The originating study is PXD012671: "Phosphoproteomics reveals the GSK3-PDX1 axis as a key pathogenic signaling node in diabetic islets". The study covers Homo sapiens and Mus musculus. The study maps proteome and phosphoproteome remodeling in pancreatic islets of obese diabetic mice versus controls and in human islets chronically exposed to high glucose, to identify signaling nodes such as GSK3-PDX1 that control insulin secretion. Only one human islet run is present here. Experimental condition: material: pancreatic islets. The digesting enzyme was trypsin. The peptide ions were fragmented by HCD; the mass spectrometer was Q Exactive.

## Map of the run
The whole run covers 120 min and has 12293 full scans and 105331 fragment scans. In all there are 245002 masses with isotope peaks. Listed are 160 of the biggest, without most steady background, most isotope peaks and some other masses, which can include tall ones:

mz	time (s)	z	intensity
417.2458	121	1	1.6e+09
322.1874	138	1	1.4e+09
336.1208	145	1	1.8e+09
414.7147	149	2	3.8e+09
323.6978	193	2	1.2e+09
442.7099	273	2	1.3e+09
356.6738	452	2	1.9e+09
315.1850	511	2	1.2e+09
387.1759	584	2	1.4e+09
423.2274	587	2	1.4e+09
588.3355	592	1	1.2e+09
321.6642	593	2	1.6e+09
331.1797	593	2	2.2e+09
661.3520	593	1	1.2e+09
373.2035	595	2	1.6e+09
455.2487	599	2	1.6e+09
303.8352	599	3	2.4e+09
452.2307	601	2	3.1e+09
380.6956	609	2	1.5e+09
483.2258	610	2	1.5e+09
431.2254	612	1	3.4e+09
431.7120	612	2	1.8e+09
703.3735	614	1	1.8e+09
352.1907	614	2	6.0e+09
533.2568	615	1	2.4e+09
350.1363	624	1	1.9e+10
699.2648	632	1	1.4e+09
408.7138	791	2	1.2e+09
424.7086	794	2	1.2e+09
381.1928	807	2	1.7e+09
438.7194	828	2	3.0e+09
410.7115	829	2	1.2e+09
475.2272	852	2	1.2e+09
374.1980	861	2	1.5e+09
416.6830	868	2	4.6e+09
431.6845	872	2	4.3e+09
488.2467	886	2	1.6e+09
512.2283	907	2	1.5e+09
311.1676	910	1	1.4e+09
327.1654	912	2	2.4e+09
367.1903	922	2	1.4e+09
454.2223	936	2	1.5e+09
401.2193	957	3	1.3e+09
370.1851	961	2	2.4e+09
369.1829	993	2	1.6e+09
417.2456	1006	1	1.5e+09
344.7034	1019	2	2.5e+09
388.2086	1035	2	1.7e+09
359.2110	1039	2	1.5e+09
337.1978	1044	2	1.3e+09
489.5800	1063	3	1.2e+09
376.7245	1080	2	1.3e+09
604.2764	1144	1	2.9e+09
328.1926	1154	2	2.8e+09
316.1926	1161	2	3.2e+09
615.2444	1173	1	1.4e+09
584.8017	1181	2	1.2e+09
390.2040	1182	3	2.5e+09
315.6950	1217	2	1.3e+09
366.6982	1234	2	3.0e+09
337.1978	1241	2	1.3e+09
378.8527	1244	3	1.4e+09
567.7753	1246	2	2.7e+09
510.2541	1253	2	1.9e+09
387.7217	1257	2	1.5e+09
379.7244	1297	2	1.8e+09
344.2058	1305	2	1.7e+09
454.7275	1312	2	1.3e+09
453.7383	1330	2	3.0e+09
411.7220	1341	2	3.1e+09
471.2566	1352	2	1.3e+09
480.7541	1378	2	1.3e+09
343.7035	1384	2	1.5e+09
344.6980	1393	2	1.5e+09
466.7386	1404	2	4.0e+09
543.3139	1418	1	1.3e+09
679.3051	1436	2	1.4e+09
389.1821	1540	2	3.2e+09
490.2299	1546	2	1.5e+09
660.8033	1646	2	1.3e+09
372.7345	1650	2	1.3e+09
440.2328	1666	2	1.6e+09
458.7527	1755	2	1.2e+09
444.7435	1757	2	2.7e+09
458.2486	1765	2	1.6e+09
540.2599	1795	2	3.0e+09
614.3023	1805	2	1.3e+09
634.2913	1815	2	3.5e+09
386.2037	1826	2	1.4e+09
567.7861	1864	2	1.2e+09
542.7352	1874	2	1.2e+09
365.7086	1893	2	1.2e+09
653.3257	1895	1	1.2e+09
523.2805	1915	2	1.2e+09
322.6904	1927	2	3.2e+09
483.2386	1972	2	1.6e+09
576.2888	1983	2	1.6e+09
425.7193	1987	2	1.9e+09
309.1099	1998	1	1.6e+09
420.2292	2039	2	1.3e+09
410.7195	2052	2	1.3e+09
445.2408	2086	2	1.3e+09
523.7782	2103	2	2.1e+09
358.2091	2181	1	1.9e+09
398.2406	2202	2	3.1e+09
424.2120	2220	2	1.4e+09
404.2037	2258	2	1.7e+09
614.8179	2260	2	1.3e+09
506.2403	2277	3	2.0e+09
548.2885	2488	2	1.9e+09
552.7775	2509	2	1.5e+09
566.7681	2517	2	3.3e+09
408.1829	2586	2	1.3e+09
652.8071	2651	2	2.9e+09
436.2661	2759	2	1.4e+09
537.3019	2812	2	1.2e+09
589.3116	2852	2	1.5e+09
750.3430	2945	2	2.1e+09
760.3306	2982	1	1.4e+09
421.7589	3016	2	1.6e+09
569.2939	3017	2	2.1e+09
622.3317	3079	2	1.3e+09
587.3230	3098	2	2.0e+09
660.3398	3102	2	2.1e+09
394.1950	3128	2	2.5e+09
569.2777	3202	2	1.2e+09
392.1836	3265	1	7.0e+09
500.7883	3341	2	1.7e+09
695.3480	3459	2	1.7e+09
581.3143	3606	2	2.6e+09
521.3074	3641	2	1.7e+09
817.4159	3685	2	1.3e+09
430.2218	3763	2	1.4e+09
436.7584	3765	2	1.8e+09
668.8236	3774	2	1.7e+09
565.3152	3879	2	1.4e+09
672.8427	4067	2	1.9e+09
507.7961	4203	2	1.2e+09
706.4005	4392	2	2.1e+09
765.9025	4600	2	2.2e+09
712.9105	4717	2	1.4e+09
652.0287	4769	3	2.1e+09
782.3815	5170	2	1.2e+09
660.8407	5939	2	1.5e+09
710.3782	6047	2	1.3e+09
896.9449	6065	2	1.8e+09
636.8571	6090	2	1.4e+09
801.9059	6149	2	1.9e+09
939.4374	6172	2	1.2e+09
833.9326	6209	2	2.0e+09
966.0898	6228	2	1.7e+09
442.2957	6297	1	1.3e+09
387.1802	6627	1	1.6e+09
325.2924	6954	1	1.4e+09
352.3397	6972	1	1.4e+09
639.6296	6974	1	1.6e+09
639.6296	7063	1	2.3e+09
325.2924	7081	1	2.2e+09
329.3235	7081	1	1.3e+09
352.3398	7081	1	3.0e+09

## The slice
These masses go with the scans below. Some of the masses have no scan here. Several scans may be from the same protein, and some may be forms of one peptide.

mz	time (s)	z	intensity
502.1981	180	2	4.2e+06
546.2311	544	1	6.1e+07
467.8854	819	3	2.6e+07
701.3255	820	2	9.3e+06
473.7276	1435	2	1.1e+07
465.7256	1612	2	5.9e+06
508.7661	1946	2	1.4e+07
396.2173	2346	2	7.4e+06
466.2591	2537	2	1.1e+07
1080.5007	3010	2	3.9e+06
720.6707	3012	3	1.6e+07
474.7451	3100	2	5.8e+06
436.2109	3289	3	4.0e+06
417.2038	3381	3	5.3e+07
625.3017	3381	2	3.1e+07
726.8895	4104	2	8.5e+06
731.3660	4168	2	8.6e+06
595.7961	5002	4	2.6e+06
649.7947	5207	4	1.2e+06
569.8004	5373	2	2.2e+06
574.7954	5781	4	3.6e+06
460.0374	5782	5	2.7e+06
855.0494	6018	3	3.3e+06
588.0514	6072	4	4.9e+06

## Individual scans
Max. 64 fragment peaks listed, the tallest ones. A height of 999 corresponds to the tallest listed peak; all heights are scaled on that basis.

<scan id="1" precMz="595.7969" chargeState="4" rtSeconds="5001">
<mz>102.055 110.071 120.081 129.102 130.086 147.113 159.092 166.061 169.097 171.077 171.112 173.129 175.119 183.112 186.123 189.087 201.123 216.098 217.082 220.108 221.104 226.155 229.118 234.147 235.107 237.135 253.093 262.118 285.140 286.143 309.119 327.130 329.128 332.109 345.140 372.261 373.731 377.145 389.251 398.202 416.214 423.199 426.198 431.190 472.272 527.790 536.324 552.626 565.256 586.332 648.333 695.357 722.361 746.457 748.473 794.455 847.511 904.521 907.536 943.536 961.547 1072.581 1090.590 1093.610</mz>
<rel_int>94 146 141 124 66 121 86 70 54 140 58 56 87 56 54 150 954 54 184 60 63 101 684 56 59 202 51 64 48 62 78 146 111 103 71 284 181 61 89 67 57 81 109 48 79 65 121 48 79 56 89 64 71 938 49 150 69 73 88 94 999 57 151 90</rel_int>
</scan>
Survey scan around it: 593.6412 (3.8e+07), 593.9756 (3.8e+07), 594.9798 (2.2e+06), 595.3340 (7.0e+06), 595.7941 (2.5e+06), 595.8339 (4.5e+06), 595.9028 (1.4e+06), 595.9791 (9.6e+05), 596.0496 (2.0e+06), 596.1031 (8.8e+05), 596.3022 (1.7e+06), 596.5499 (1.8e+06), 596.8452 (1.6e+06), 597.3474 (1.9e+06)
Interpretation: VHPAC(cam)PTDLTVDHSLQIDFSK
Est. probability: 0.90
From: Iron-responsive element-binding protein 2 (IREB2, P48200)
Peak assignments: 110.071 immonium H; 120.081 immonium F; 129.102 y(1)-H2O; 130.086 y(1)-NH3; 147.113 y(1); 234.147 y(2); 237.135 b(2); 565.256 b(5); 695.357 y(12)^2
Likely also present: VEGGTPLFTLR (2+), giving 175.119 y(1); 229.118 b(2); 286.143 b(3); 389.251 y(3); 536.324 y(4); 746.457 y(6); 847.511 y(7); 904.521 y(8); 961.547 y(9); 1090.590 y(10)

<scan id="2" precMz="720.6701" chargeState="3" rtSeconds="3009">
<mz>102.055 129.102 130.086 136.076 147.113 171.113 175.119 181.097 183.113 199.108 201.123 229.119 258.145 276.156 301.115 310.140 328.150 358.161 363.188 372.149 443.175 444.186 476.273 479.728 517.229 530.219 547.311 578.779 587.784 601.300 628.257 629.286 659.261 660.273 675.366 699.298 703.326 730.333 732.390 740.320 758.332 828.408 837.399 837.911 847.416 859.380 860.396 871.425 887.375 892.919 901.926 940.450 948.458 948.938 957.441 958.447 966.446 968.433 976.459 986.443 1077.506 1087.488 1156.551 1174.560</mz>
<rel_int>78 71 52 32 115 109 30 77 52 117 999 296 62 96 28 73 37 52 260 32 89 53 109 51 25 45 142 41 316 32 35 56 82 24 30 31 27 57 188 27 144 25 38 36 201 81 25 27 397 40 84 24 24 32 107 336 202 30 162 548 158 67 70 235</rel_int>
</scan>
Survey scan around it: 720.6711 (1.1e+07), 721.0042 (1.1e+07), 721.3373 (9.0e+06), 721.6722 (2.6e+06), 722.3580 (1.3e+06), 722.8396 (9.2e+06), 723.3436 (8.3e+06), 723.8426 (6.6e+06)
Interpretation: LDHSM(ox)C(cam)IIPWPVTC(cam)ASEK
Est. probability: 0.90
From: Rab9 effector protein with kelch motifs (RABEPK, Q7Z6M1)
Peak assignments: 102.055 immonium E; 129.102 y(1)-H2O; 130.086 y(1)-NH3; 147.113 y(1); 201.123 a(2); 229.119 b(2); 258.145 y(2)-H2O; 276.156 y(2); 363.188 y(3); 578.779 y(10)-H2O^2; 587.784 y(10)^2; 957.441 y(16)-H2O^2; 958.447 a(8); 966.446 y(16)^2; 968.433 b(8)-H2O; 986.443 b(8); 1077.506 y(9); 1156.551 y(10)-H2O; 1174.560 y(10)

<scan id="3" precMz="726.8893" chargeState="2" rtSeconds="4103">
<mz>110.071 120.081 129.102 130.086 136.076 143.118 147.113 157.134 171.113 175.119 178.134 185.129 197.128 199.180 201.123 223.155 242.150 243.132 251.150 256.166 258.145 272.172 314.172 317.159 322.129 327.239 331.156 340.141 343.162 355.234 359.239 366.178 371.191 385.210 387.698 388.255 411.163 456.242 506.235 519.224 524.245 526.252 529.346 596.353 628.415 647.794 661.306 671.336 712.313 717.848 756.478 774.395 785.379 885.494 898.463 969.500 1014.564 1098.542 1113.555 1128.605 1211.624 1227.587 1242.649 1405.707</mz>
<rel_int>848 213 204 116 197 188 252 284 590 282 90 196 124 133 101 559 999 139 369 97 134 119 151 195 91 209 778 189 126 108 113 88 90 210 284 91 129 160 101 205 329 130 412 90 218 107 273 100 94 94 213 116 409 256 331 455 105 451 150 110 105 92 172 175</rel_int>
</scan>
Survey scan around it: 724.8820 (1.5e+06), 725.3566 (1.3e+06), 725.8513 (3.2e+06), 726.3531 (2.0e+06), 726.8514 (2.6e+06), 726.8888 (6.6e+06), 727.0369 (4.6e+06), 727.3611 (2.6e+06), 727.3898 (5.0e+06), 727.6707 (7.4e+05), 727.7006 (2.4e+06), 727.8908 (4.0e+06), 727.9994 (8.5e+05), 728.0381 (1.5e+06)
Interpretation: VAAIEALND(-h2o)GELQK
Est. probability: 0.70
Could also be: VAAIEALNDGE(-h2o)LQK (0.20)
The site of the modification is ambiguous.
From: Hsc70-interacting protein (ST13, P50502) (or a close relative)
Peak assignments, taking the likeliest candidate: 129.102 y(1)-H2O; 130.086 y(1)-NH3; 143.118 a(2); 147.113 y(1); 171.113 b(2); 242.150 b(3); 256.166 internal AAI; 258.145 y(2)-NH3; 314.172 internal AIE; 327.239 a(4); 355.234 b(4); 371.191 internal ELQ; 385.210 internal AAIE; 388.255 y(3); 671.336 y(6); 785.379 y(7); 898.463 y(8); 969.500 y(9); 1098.542 y(10); 1211.624 y(11)

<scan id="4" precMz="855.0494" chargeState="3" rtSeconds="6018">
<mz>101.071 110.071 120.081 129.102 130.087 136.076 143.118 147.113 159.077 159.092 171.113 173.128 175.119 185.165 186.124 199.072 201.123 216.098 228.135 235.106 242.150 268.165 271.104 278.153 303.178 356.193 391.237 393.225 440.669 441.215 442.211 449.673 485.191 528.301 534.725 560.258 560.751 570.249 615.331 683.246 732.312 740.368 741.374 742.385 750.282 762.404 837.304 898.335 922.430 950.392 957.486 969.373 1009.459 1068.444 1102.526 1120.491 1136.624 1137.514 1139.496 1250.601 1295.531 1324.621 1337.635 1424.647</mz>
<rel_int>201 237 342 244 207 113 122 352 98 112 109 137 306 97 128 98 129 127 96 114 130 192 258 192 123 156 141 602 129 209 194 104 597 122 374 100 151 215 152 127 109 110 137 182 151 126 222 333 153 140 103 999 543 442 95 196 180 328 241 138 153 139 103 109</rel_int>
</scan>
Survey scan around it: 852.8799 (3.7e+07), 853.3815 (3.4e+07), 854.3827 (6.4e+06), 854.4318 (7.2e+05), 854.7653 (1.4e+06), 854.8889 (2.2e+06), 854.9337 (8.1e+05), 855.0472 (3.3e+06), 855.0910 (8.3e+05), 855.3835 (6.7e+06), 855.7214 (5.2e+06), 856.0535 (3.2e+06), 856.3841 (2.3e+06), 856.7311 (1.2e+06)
Interpretation: (pyro)-QTMSHDSQAVASSLQSC(cam)FSHLMK
Est. probability: 0.99
From: Mannose-6-phosphate isomerase (MPI, P34949)
Peak assignments: 101.071 immonium Q; 110.071 immonium H; 120.081 immonium F; 129.102 y(1)-H2O; 130.087 y(1)-NH3; 143.118 internal AV-CO; 147.113 y(1); 159.077 internal AS; 171.113 internal AV; 173.128 internal SL-CO; 201.123 internal SL; 216.098 internal SQ; 235.106 internal FS; 242.150 internal LQ; 278.153 y(2); 391.237 y(3); 440.669 b(8)-H2O^2; 449.673 b(8)^2; 485.191 b(9)^2; 528.301 y(4); 534.725 b(10)^2; 560.258 y(9)-H2O^2; 560.751 y(9)-NH3^2; 570.249 b(11)^2; 615.331 y(5); 683.246 b(6); 762.404 y(6); 898.335 b(8); 922.430 y(7); 969.373 b(9); 1009.459 y(8); 1068.444 b(10); 1120.491 y(9)-NH3; 1137.514 y(9); 1139.496 b(11); 1250.601 y(10); 1295.531 b(13)-H2O; 1337.635 y(11); 1424.647 y(12)

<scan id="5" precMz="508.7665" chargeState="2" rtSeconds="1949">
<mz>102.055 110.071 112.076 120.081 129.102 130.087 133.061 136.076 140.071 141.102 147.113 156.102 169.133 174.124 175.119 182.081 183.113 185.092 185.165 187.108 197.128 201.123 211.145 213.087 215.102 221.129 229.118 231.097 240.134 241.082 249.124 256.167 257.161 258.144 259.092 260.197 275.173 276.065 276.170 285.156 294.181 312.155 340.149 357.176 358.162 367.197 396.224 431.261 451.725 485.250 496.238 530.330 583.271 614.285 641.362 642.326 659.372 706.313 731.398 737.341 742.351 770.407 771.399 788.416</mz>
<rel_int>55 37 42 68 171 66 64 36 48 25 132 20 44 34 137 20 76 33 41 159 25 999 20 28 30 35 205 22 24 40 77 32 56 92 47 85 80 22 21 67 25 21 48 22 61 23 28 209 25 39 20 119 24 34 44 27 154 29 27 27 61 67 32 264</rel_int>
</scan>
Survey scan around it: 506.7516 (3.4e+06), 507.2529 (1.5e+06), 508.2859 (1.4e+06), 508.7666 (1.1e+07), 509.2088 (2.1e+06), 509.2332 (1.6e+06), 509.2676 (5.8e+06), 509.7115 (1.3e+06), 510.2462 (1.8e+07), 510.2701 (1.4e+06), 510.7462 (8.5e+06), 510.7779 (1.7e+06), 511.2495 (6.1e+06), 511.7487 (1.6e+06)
Interpretation: no reliable match

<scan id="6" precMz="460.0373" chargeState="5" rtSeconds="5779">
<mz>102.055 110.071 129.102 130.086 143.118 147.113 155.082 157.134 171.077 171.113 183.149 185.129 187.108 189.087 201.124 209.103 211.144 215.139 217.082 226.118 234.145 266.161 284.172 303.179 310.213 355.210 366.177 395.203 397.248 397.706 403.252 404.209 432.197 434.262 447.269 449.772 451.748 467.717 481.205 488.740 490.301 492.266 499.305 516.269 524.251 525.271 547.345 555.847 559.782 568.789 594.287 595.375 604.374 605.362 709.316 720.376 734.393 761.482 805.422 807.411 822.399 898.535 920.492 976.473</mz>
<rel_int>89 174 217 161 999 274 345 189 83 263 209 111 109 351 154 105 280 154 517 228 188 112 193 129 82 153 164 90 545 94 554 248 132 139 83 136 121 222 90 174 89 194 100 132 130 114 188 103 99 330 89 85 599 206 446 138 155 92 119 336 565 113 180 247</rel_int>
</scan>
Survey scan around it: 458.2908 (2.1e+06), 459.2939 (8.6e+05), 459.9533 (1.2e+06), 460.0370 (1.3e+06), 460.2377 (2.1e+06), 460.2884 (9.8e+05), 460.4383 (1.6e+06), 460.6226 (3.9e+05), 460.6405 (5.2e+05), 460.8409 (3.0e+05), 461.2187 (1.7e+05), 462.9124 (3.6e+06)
Interpretation: VEHLDDLPGALSELSDLHAHK
Est. probability: 0.99
From: Hemoglobin subunit alpha (HBA, P01966, Bos taurus) (or a close relative), a common contaminant
Peak assignments: 102.055 immonium E; 110.071 immonium H; 129.102 y(1)-H2O; 130.086 y(1)-NH3; 147.113 y(1); 201.124 a(2); 226.118 internal PGA; 266.161 y(2)-H2O; 284.172 y(2); 303.179 y(5)^2; 355.210 y(3); 366.177 b(3); 395.203 y(7)-H2O^2; 404.209 y(7)^2; 451.748 y(8)-H2O^2; 481.205 internal HLDD; 488.740 b(9)^2; 492.266 y(4); 516.269 y(9)-H2O^2; 525.271 y(9)^2; 559.782 y(10)-H2O^2; 568.789 y(10)^2; 594.287 b(5); 709.316 b(6); 720.376 y(6); 807.411 y(7); 822.399 b(7); 920.492 y(8); 976.473 b(9)

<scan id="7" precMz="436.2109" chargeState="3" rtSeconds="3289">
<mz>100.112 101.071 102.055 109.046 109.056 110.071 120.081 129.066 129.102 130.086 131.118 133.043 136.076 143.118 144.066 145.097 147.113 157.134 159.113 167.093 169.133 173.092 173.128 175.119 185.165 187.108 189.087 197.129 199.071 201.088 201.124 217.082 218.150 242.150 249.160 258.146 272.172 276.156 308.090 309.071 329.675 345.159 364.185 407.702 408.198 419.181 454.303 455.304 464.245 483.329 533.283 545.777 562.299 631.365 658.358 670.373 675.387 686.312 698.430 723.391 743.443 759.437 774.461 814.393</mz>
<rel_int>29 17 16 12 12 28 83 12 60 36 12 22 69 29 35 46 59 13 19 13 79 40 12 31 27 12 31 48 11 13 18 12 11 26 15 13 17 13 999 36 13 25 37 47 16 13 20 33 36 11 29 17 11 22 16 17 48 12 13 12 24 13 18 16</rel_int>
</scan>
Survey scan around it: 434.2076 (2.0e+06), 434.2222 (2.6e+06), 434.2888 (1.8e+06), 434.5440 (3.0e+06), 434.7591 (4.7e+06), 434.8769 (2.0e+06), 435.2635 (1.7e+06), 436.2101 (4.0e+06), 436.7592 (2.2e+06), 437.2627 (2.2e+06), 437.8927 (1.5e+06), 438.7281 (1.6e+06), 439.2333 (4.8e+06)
Interpretation: DTYLSH(cam)FNPR
Est. probability: 0.75
From: Nicotinamide N-methyltransferase (NNMT, P40261), if the peptide is right
Peak assignments: 110.071 immonium H; 120.081 immonium F; 136.076 immonium Y; 175.119 y(1); 189.087 a(2); 199.071 b(2)-H2O; 217.082 b(2); 272.172 y(2); 364.185 y(5)^2; 407.702 y(6)^2; 464.245 y(7)^2; 533.283 y(4); 545.777 y(8)^2; 814.393 y(6)

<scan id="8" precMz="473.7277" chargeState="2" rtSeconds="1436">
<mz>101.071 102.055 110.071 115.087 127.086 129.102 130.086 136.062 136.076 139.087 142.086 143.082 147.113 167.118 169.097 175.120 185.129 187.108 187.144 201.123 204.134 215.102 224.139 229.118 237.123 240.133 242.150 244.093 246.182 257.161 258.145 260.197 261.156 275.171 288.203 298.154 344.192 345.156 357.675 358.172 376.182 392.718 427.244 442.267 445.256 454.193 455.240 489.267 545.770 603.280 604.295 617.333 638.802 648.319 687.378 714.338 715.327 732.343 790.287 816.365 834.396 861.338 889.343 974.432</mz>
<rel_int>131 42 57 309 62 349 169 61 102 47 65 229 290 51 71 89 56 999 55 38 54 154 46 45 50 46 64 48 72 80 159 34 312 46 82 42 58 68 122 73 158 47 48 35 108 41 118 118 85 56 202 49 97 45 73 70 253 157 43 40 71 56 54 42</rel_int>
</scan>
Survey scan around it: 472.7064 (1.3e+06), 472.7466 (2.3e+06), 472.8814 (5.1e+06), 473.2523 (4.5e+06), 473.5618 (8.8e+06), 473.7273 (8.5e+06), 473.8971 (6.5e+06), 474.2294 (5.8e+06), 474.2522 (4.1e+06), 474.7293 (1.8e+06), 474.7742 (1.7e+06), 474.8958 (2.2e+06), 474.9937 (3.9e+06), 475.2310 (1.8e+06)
Interpretation: DVQDLDGGK
Est. probability: 0.99
From: RUN and FYVE domain-containing protein 1 (RUFY1, Q96T51)
Peak assignments: 101.071 immonium Q; 129.102 y(1)-H2O; 130.086 y(1)-NH3; 147.113 y(1); 187.108 a(2); 201.123 internal DL-CO; 204.134 y(2); 215.102 b(2); 229.118 internal DL; 244.093 internal QD; 261.156 y(3); 357.675 y(7)-H2O^2; 358.172 y(4)-H2O; 376.182 y(4); 489.267 y(5); 604.295 y(6); 714.338 y(7)-H2O; 715.327 y(7)-NH3

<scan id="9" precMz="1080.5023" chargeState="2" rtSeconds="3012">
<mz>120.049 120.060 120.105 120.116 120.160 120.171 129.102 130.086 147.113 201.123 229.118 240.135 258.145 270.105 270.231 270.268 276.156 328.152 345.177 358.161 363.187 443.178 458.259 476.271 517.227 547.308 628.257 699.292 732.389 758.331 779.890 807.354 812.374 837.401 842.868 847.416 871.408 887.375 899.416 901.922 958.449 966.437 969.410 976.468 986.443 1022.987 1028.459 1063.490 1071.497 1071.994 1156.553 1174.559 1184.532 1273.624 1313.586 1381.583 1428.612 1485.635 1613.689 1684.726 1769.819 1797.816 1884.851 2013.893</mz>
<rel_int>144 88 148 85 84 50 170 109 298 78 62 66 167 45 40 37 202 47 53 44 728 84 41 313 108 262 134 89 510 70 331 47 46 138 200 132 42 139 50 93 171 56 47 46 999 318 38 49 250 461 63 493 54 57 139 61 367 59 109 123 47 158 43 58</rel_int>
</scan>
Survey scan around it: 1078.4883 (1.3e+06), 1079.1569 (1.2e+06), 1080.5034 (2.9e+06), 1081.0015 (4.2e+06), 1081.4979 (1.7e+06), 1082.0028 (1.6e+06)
Same neutral mass as scan 2, in a different charge state and at about the same time. Recurring here: scan 2's b(2), b(8), y(1), y(2), y(3), y(10) and y(16)^2.
Interpretation: LDHSM(ox)C(cam)IIPWPVTC(cam)ASEK
Est. probability: 0.90
From: Rab9 effector protein with kelch motifs (RABEPK, Q7Z6M1)
Peak assignments: 129.102 y(1)-H2O; 130.086 y(1)-NH3; 147.113 y(1); 201.123 a(2); 229.118 b(2); 258.145 y(2)-H2O; 276.156 y(2); 345.177 y(3)-H2O; 363.187 y(3); 899.416 b(15)^2; 958.449 a(8); 966.437 y(16)^2; 986.443 b(8); 1071.497 prec-H2O^2; 1071.994 prec-NH3^2; 1156.553 y(10)-H2O; 1174.559 y(10); 1769.819 a(15); 1797.816 b(15); 1884.851 b(16); 2013.893 b(17)

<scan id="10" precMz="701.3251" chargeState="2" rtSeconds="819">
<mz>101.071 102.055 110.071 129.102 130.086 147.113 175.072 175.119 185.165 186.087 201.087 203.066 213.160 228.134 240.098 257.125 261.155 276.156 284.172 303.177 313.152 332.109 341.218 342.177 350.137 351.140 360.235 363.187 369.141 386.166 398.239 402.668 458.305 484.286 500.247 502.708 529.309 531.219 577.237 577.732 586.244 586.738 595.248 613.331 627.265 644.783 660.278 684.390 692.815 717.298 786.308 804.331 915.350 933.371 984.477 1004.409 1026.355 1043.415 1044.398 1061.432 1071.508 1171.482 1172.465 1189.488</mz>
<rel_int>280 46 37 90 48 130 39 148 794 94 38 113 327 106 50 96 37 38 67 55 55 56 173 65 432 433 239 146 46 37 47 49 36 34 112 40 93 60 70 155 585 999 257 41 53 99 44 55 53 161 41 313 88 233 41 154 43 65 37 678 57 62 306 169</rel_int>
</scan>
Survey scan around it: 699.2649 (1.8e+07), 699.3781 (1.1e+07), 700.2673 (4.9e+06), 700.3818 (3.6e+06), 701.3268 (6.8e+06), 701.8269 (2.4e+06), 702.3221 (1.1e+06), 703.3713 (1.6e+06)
Interpretation: LVQGAESGC(cam)HSEK
Est. probability: 0.99
From: Protein HID1 (HID1, Q8IV36)
Peak assignments: 101.071 immonium Q; 102.055 immonium E; 110.071 immonium H; 129.102 y(1)-H2O; 130.086 y(1)-NH3; 147.113 y(1); 185.165 a(2); 186.087 internal QG; 201.087 internal AE; 213.160 b(2); 228.134 internal VQ; 257.125 internal QGA; 276.156 y(2); 341.218 b(3); 363.187 y(3); 386.166 internal QGAE; 398.239 b(4); 402.668 y(7)^2; 500.247 y(4); 502.708 y(9)^2; 531.219 y(10)^2; 586.244 y(11)-H2O^2; 586.738 y(11)-NH3^2; 595.248 y(11)^2; 644.783 y(12)^2; 660.278 y(5); 692.815 prec-NH3^2; 717.298 y(6); 804.331 y(7); 933.371 y(8); 1004.409 y(9); 1043.415 y(10)-H2O; 1044.398 y(10)-NH3; 1061.432 y(10); 1171.482 y(11)-H2O; 1172.465 y(11)-NH3; 1189.488 y(11)
Likely also present: SDESDQQESLHK (2+), giving 203.066 b(2); 284.172 y(2); 332.109 b(3); 484.286 y(4); 613.331 y(5); 984.477 y(8); 1071.508 y(9)

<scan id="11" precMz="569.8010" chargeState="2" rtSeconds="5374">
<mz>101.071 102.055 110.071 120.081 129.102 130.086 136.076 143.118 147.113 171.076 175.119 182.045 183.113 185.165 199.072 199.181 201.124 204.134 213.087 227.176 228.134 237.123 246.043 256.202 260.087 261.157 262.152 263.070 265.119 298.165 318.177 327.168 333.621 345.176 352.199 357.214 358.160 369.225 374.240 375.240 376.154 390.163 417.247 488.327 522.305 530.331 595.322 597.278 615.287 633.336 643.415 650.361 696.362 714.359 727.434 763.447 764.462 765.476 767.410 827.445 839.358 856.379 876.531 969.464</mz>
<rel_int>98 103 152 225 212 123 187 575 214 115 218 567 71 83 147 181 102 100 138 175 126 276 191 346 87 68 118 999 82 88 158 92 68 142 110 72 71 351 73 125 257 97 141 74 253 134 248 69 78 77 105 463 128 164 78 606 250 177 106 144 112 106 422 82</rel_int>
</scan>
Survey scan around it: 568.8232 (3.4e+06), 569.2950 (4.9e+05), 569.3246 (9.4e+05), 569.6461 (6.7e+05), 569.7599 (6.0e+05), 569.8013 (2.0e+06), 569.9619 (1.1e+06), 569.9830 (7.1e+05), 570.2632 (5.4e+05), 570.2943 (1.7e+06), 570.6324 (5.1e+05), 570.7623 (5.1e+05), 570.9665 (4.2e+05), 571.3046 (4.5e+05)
Interpretation: DM(ox)ILQFISR
Est. probability: 0.99
From: Dynamin-2 (DNM2, P50570)
Peak assignments: 101.071 immonium Q; 120.081 immonium F; 175.119 y(1); 199.072 b(2)-CH4SO; 262.152 y(2); 263.070 b(2); 375.240 y(3); 376.154 b(3); 522.305 y(4); 633.336 y(5)-NH3; 650.361 y(5); 763.447 y(6); 876.531 y(7)

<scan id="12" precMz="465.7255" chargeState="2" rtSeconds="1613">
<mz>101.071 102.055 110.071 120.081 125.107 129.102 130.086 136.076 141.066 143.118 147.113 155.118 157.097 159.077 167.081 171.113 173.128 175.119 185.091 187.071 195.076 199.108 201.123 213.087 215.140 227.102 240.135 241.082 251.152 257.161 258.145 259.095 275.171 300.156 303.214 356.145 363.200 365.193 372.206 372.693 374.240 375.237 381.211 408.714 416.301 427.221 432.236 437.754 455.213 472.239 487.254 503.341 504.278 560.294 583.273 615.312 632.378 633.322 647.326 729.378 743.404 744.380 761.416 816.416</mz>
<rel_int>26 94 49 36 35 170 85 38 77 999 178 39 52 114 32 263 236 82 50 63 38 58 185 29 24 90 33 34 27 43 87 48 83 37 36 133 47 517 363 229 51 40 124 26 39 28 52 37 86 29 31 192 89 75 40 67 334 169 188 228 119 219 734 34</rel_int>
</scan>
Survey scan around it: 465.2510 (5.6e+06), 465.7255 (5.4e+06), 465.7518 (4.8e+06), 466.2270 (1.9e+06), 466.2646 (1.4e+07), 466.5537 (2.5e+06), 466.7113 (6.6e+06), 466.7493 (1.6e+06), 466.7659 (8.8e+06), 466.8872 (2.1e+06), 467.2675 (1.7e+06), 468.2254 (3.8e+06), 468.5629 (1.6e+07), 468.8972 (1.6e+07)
Interpretation: GEPSQAWR
Est. probability: 0.90
From: Protein HID1 (HID1, Q8IV36)
Peak assignments: 101.071 immonium Q; 102.055 immonium E; 159.077 a(2); 175.119 y(1); 187.071 b(2); 372.693 y(6)^2; 432.236 y(3); 560.294 y(4); 647.326 y(5); 744.380 y(6)
Likely also present: LSPEEVQK (2+), giving 147.113 y(1); 201.123 b(2); 275.171 y(2); 374.240 y(3); 427.221 b(4); 729.378 y(6); 816.416 y(7)

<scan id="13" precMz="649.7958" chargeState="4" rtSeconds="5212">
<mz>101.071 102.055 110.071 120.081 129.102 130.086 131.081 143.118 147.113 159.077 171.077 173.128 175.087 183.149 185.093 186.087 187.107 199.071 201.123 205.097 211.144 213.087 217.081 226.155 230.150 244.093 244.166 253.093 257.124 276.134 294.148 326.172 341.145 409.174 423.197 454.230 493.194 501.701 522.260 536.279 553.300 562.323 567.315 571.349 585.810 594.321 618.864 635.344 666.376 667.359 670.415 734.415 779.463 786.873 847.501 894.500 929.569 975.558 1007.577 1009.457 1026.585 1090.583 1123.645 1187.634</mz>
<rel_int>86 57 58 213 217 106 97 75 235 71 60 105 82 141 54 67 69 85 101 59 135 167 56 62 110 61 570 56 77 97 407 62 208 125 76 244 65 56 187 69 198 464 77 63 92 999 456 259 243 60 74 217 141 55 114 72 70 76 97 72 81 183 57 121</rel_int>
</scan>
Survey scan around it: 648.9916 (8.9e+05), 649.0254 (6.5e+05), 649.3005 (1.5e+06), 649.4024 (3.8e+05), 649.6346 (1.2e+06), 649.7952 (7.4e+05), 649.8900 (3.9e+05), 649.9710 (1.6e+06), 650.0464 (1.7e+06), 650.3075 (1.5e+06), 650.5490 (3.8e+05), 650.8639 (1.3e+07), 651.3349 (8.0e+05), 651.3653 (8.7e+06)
Compared with scan 4, the neutral mass is about 33.03 Da heavier. Shared peaks include scan 4's y(1) and y(8). Shifted by that mass, divided by the ion's charge: that scan's b(9)^2 to 501.701.
Interpretation: QTM(ox)SHDSQAVASSLQSC(cam)FSHLMK
Est. probability: 0.55
Could also be: QTMSHDSQAVASSLQSC(cam)FSHLM(ox)K (0.05)
The site of the modification is ambiguous.
From: Mannose-6-phosphate isomerase (MPI, P34949), if the peptide is right
Peak assignments, taking the likeliest candidate: 101.071 a(1); 110.071 immonium H; 120.081 immonium F; 129.102 y(1)-H2O; 130.086 y(1)-NH3; 147.113 y(1); 213.087 b(2)-NH3; 493.194 b(9)-NH3^2; 501.701 b(9)^2; 1009.457 y(8)

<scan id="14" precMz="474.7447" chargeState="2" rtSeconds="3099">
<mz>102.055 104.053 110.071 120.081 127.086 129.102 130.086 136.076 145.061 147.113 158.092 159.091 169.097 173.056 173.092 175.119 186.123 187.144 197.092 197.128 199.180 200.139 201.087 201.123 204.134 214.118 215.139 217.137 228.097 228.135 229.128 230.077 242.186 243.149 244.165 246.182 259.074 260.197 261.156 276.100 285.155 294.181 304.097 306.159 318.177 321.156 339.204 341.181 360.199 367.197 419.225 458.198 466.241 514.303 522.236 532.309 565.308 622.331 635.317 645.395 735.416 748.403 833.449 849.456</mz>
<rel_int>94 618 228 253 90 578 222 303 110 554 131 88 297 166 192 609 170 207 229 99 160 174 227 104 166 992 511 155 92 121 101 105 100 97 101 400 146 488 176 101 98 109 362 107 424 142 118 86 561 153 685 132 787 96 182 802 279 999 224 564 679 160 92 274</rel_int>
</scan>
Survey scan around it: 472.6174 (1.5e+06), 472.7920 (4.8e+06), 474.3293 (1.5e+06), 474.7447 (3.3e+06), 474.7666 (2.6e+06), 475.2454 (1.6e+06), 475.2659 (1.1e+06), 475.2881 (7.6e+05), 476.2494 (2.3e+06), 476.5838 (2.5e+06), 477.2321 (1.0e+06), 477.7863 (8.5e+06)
Interpretation: AEILSEMR
Est. probability: 0.90
From: 2'-5'-oligoadenylate synthase 3 (OAS3, Q9Y6K5)
Peak assignments: 102.055 immonium E; 104.053 immonium M; 158.092 y(1)-NH3; 173.092 a(2); 175.119 y(1); 201.087 b(2); 306.159 y(2); 522.236 y(4); 635.317 y(5); 748.403 y(6)
Likely also present: VNLGVGAYR (2+), giving 214.118 b(2); 466.241 y(4); 565.308 y(5); 622.331 y(6); 735.416 y(7); 849.456 y(8)

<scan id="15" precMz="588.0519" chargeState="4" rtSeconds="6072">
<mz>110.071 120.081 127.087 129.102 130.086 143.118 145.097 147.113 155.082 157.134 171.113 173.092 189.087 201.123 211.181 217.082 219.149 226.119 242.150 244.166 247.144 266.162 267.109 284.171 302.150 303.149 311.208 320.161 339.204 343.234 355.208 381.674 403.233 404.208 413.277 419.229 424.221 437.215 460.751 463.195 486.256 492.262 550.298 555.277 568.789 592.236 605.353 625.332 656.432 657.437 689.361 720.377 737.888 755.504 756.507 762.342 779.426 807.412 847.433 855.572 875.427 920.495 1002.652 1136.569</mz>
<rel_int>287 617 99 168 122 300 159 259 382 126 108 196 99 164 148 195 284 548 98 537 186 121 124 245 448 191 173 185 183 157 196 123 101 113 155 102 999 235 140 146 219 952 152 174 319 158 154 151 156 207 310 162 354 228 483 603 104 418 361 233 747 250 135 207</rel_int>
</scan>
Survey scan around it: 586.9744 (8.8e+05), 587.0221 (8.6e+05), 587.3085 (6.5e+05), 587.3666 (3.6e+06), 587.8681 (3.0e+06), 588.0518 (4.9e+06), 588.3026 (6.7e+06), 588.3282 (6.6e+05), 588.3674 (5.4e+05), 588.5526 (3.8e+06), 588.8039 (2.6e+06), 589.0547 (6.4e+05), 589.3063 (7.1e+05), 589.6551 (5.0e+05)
Interpretation: AVEHLD(-h2o)DLPGALSELSDLHAHK
Est. probability: 0.45
Could also be: AVEHLDD(-h2o)LPGALSELSDLHAHK (0.45)
The site of the modification is ambiguous.
From: Hemoglobin subunit alpha (HBA, P01966, Bos taurus) (or a close relative), a common contaminant
Peak assignments, taking the likeliest candidate: 110.071 immonium H; 127.087 internal PG-CO; 129.102 y(1)-H2O; 130.086 y(1)-NH3; 143.118 a(2); 147.113 y(1); 155.082 internal PG; 171.113 b(2); 189.087 internal SE-CO; 201.123 internal LS; 217.082 internal SE; 226.119 internal PGA; 242.150 internal GAL; 266.162 y(2)-H2O; 267.109 internal EH; 284.171 y(2); 339.204 internal LPGA; 355.208 y(3); 381.674 b(7)^2; 404.208 y(7)^2; 437.215 b(4); 460.751 y(8)^2; 463.195 internal HLD(-h2o)D; 492.262 y(4); 550.298 b(5); 555.277 internal PGALSE; 568.789 y(10)^2; 605.353 y(5); 625.332 y(11)^2; 689.361 y(13)^2; 720.377 y(6); 737.888 y(14)^2; 762.342 b(7); 807.412 y(7); 847.433 a(8); 875.427 b(8); 920.495 y(8); 1136.569 y(10)

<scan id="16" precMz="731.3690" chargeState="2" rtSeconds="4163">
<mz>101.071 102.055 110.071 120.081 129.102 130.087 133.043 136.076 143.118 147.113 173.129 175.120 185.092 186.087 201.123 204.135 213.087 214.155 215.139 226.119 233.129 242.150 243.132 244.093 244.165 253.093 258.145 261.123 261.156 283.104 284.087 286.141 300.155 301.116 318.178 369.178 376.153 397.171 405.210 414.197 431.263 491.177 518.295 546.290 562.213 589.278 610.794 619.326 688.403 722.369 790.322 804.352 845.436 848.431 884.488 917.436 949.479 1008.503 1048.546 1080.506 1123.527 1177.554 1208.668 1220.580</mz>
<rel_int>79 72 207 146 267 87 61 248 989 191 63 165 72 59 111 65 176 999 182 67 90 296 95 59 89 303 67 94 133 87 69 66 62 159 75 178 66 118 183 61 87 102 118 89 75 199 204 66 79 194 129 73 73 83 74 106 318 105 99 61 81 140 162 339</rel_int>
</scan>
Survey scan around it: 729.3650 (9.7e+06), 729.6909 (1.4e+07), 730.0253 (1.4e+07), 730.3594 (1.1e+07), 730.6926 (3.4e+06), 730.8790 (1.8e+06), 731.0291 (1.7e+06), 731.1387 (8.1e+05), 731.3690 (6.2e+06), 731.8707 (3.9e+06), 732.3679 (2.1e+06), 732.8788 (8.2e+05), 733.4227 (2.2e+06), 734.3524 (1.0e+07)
Interpretation: QGDLVTC(cam)GILSGNK
Est. probability: 0.99
From: Iron-responsive element-binding protein 2 (IREB2, P48200)
Peak assignments: 101.071 a(1); 129.102 y(1)-H2O; 130.087 y(1)-NH3; 133.043 immonium C(cam); 147.113 y(1); 186.087 b(2); 258.145 internal LSG; 261.156 y(2); 283.104 b(3)-H2O; 284.087 b(3)-NH3; 286.141 internal GDL; 301.116 b(3); 318.178 y(3); 397.171 b(4)-NH3; 405.210 y(4); 414.197 b(4); 518.295 y(5); 688.403 y(7); 722.369 prec-H2O^2; 848.431 y(8); 949.479 y(9); 1048.546 y(10)

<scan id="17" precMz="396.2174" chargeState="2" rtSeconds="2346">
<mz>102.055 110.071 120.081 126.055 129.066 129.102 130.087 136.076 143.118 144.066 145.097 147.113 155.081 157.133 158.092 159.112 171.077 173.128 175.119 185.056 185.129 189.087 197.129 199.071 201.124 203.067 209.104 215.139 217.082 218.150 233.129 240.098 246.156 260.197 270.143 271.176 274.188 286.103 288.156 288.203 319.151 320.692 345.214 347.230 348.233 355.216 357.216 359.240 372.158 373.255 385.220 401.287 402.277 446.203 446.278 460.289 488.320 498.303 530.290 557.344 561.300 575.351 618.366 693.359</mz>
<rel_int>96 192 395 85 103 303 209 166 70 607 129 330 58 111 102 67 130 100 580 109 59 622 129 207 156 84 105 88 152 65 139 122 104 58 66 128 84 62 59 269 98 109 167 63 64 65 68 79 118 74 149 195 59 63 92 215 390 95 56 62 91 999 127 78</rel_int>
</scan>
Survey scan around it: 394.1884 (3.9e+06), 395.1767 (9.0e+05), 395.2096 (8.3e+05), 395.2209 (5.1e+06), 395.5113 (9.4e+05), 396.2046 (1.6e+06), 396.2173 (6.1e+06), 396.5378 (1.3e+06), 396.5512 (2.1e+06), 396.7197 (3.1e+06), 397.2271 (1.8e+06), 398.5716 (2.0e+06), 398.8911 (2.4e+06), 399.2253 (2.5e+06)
Interpretation: DTSSLLR
Est. probability: 0.99
From: RUN and FYVE domain-containing protein 1 (RUFY1, Q96T51) (or a close relative)
Peak assignments: 158.092 y(1)-NH3; 175.119 y(1); 189.087 a(2); 199.071 b(2)-H2O; 217.082 b(2); 270.143 internal SSL-H2O; 271.176 y(2)-NH3; 286.103 b(3)-H2O; 288.156 internal SSL; 288.203 y(2); 401.287 y(3); 488.320 y(4); 557.344 y(5)-H2O; 575.351 y(5)

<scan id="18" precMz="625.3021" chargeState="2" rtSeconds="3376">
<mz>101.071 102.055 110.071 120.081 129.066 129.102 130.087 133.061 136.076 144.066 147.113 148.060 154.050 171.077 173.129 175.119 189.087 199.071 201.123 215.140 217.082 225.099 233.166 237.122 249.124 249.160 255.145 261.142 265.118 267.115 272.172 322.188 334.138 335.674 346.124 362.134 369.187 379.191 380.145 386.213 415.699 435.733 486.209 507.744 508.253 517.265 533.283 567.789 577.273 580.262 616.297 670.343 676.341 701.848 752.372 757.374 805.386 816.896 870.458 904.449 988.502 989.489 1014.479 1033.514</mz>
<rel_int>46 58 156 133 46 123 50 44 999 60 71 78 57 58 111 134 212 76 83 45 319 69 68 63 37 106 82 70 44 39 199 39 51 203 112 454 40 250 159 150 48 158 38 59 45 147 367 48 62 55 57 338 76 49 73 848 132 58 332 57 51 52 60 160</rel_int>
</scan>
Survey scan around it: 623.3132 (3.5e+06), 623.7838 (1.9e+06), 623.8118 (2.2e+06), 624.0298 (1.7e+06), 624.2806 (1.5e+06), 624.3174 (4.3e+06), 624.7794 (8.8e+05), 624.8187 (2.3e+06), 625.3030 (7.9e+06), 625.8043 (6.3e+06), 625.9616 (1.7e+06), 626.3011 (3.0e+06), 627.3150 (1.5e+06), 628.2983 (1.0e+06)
Interpretation: DTYLSHFNPR
Est. probability: 0.99
From: Nicotinamide N-methyltransferase (NNMT, P40261)
Peak assignments: 110.071 immonium H; 120.081 immonium F; 136.076 immonium Y; 173.129 internal LS-CO; 175.119 y(1); 189.087 a(2); 199.071 b(2)-H2O; 201.123 internal LS; 217.082 b(2); 225.099 internal SH; 237.122 internal TY-CO; 255.145 y(2)-NH3; 265.118 internal TY; 272.172 y(2); 335.674 y(5)^2; 362.134 b(3)-H2O; 369.187 y(3)-NH3; 379.191 y(6)^2; 380.145 b(3); 386.213 y(3); 435.733 y(7)^2; 486.209 internal SHFN; 517.265 y(8)^2; 533.283 y(4); 567.789 y(9)^2; 580.262 b(5); 616.297 prec-H2O^2; 670.343 y(5); 757.374 y(6); 870.458 y(7); 1033.514 y(8)

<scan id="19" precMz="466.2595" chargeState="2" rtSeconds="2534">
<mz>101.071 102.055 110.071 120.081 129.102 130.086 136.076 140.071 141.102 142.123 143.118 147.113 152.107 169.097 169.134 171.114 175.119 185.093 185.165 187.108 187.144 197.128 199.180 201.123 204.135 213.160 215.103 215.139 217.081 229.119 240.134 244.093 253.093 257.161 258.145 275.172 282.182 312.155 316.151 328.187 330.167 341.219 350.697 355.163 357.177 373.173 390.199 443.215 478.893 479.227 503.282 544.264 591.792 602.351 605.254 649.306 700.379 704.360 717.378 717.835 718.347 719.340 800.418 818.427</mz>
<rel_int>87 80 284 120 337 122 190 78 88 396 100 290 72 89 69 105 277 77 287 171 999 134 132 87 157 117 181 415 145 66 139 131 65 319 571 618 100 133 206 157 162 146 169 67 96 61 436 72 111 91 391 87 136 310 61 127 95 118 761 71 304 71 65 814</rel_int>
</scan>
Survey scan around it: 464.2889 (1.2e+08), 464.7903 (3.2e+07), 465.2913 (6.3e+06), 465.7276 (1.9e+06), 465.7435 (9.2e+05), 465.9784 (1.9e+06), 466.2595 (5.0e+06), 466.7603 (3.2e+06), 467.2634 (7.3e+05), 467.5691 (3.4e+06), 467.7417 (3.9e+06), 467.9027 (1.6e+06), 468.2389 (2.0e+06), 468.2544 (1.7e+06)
Interpretation: ITDVLDQK
Est. probability: 0.99
From: RUN and FYVE domain-containing protein 1 (RUFY1, Q96T51)
Peak assignments: 101.071 immonium Q; 129.102 y(1)-H2O; 130.086 y(1)-NH3; 147.113 y(1); 185.165 internal VL-CO; 187.108 internal DV-CO; 187.144 a(2); 197.128 b(2)-H2O; 201.123 internal LD-CO; 213.160 internal VL; 215.103 internal DV; 215.139 b(2); 217.081 internal TD; 229.119 internal LD; 244.093 internal DQ; 257.161 y(2)-H2O; 258.145 y(2)-NH3; 275.172 y(2); 312.155 b(3)-H2O; 316.151 internal TDV; 328.187 internal DVL; 330.167 b(3); 357.177 internal LDQ; 373.173 y(3)-NH3; 390.199 y(3); 443.215 internal DVLD; 503.282 y(4); 602.351 y(5); 717.378 y(6); 800.418 y(7)-H2O; 818.427 y(7)

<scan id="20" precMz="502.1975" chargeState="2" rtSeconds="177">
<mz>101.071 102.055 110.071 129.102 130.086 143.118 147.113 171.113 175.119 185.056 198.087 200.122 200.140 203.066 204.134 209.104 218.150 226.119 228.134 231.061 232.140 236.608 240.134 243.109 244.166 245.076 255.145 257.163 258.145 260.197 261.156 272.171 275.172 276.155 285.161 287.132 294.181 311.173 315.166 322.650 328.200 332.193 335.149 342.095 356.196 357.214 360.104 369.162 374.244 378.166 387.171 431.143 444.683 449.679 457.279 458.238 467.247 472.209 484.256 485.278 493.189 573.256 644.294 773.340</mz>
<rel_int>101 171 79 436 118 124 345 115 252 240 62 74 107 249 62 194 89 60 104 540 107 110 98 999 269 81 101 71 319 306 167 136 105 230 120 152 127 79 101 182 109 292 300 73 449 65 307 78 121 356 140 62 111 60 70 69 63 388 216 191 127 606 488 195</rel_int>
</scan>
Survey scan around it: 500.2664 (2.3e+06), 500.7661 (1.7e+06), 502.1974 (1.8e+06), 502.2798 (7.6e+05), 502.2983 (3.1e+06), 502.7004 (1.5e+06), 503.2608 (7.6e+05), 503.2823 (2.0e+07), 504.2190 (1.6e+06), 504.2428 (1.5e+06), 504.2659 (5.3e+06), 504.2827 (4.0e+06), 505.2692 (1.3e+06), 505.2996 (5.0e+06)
Interpretation: DDEATHC(cam)R
Est. probability: 0.99
From: RUN and FYVE domain-containing protein 1 (RUFY1, Q96T51)
Peak assignments: 102.055 immonium E; 110.071 immonium H; 175.119 y(1); 203.066 a(2); 231.061 b(2); 287.132 y(4)^2; 322.650 y(5)^2; 335.149 y(2); 342.095 b(3)-H2O; 360.104 b(3); 378.166 y(6)-H2O^2; 387.171 y(6)^2; 431.143 b(4); 444.683 y(7)^2; 472.209 y(3); 493.189 prec-H2O^2; 573.256 y(4); 644.294 y(5); 773.340 y(6)

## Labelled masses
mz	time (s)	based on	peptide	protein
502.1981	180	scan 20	DDEATHC(cam)R	RUFY1
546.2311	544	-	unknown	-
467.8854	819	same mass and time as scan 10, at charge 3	LVQGAESGC(cam)HSEK	HID1
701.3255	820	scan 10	LVQGAESGC(cam)HSEK	HID1
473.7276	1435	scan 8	DVQDLDGGK	RUFY1
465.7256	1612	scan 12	GEPSQAWR	HID1
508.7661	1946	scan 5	unknown	-
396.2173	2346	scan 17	DTSSLLR	RUFY1 (or a close relative)
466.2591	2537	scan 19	ITDVLDQK	RUFY1
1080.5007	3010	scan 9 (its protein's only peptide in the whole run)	LDHSM(ox)C(cam)IIPWPVTC(cam)ASEK	RABEPK (rests on one peptide)
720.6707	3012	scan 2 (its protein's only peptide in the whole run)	LDHSM(ox)C(cam)IIPWPVTC(cam)ASEK	RABEPK (rests on one peptide)
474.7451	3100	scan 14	AEILSEMR	OAS3
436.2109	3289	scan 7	DTYLSH(cam)FNPR (uncertain)	NNMT, if the peptide is right
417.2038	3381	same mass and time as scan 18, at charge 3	DTYLSHFNPR	NNMT
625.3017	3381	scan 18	DTYLSHFNPR	NNMT
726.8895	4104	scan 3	VAAIEALND(-h2o)GELQK (site uncertain)	ST13 (or a close relative)
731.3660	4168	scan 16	QGDLVTC(cam)GILSGNK	IREB2
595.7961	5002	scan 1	VHPAC(cam)PTDLTVDHSLQIDFSK	IREB2
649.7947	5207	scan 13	QTM(ox)SHDSQAVASSLQSC(cam)FSHLMK (uncertain)	MPI, if the peptide is right
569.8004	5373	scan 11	DM(ox)ILQFISR	DNM2
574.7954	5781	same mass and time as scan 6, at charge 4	VEHLDDLPGALSELSDLHAHK	HBA of Bos taurus (or a close relative), a contaminant
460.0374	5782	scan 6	VEHLDDLPGALSELSDLHAHK	HBA of Bos taurus (or a close relative), a contaminant
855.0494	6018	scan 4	(pyro)-QTMSHDSQAVASSLQSC(cam)FSHLMK	MPI
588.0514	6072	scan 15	AVEHLD(-h2o)DLPGALSELSDLHAHK (site uncertain)	HBA of Bos taurus (or a close relative), a contaminant

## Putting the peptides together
- Scans 1 and 16: 2 peptides of Iron-responsive element-binding protein 2 (IREB2, P48200). These scans cover residues 116-136 and 598-611 of its 963 residues.
- Scans 6 and 15: 2 peptides of Hemoglobin subunit alpha (HBA, P01966, Bos taurus), a common contaminant. These scans cover residues 70-91 of its 142 residues.
- Scans 8, 17, 19 and 20: 4 peptides of RUN and FYVE domain-containing protein 1 (RUFY1, Q96T51). These scans cover residues 288-296, 301-308, 570-576 and 642-649 of its 708 residues. 1 of the peptides could also come from a close relative.
- Scans 10 and 12: 2 peptides of Protein HID1 (HID1, Q8IV36). These scans cover residues 77-89 and 657-664 of its 788 residues.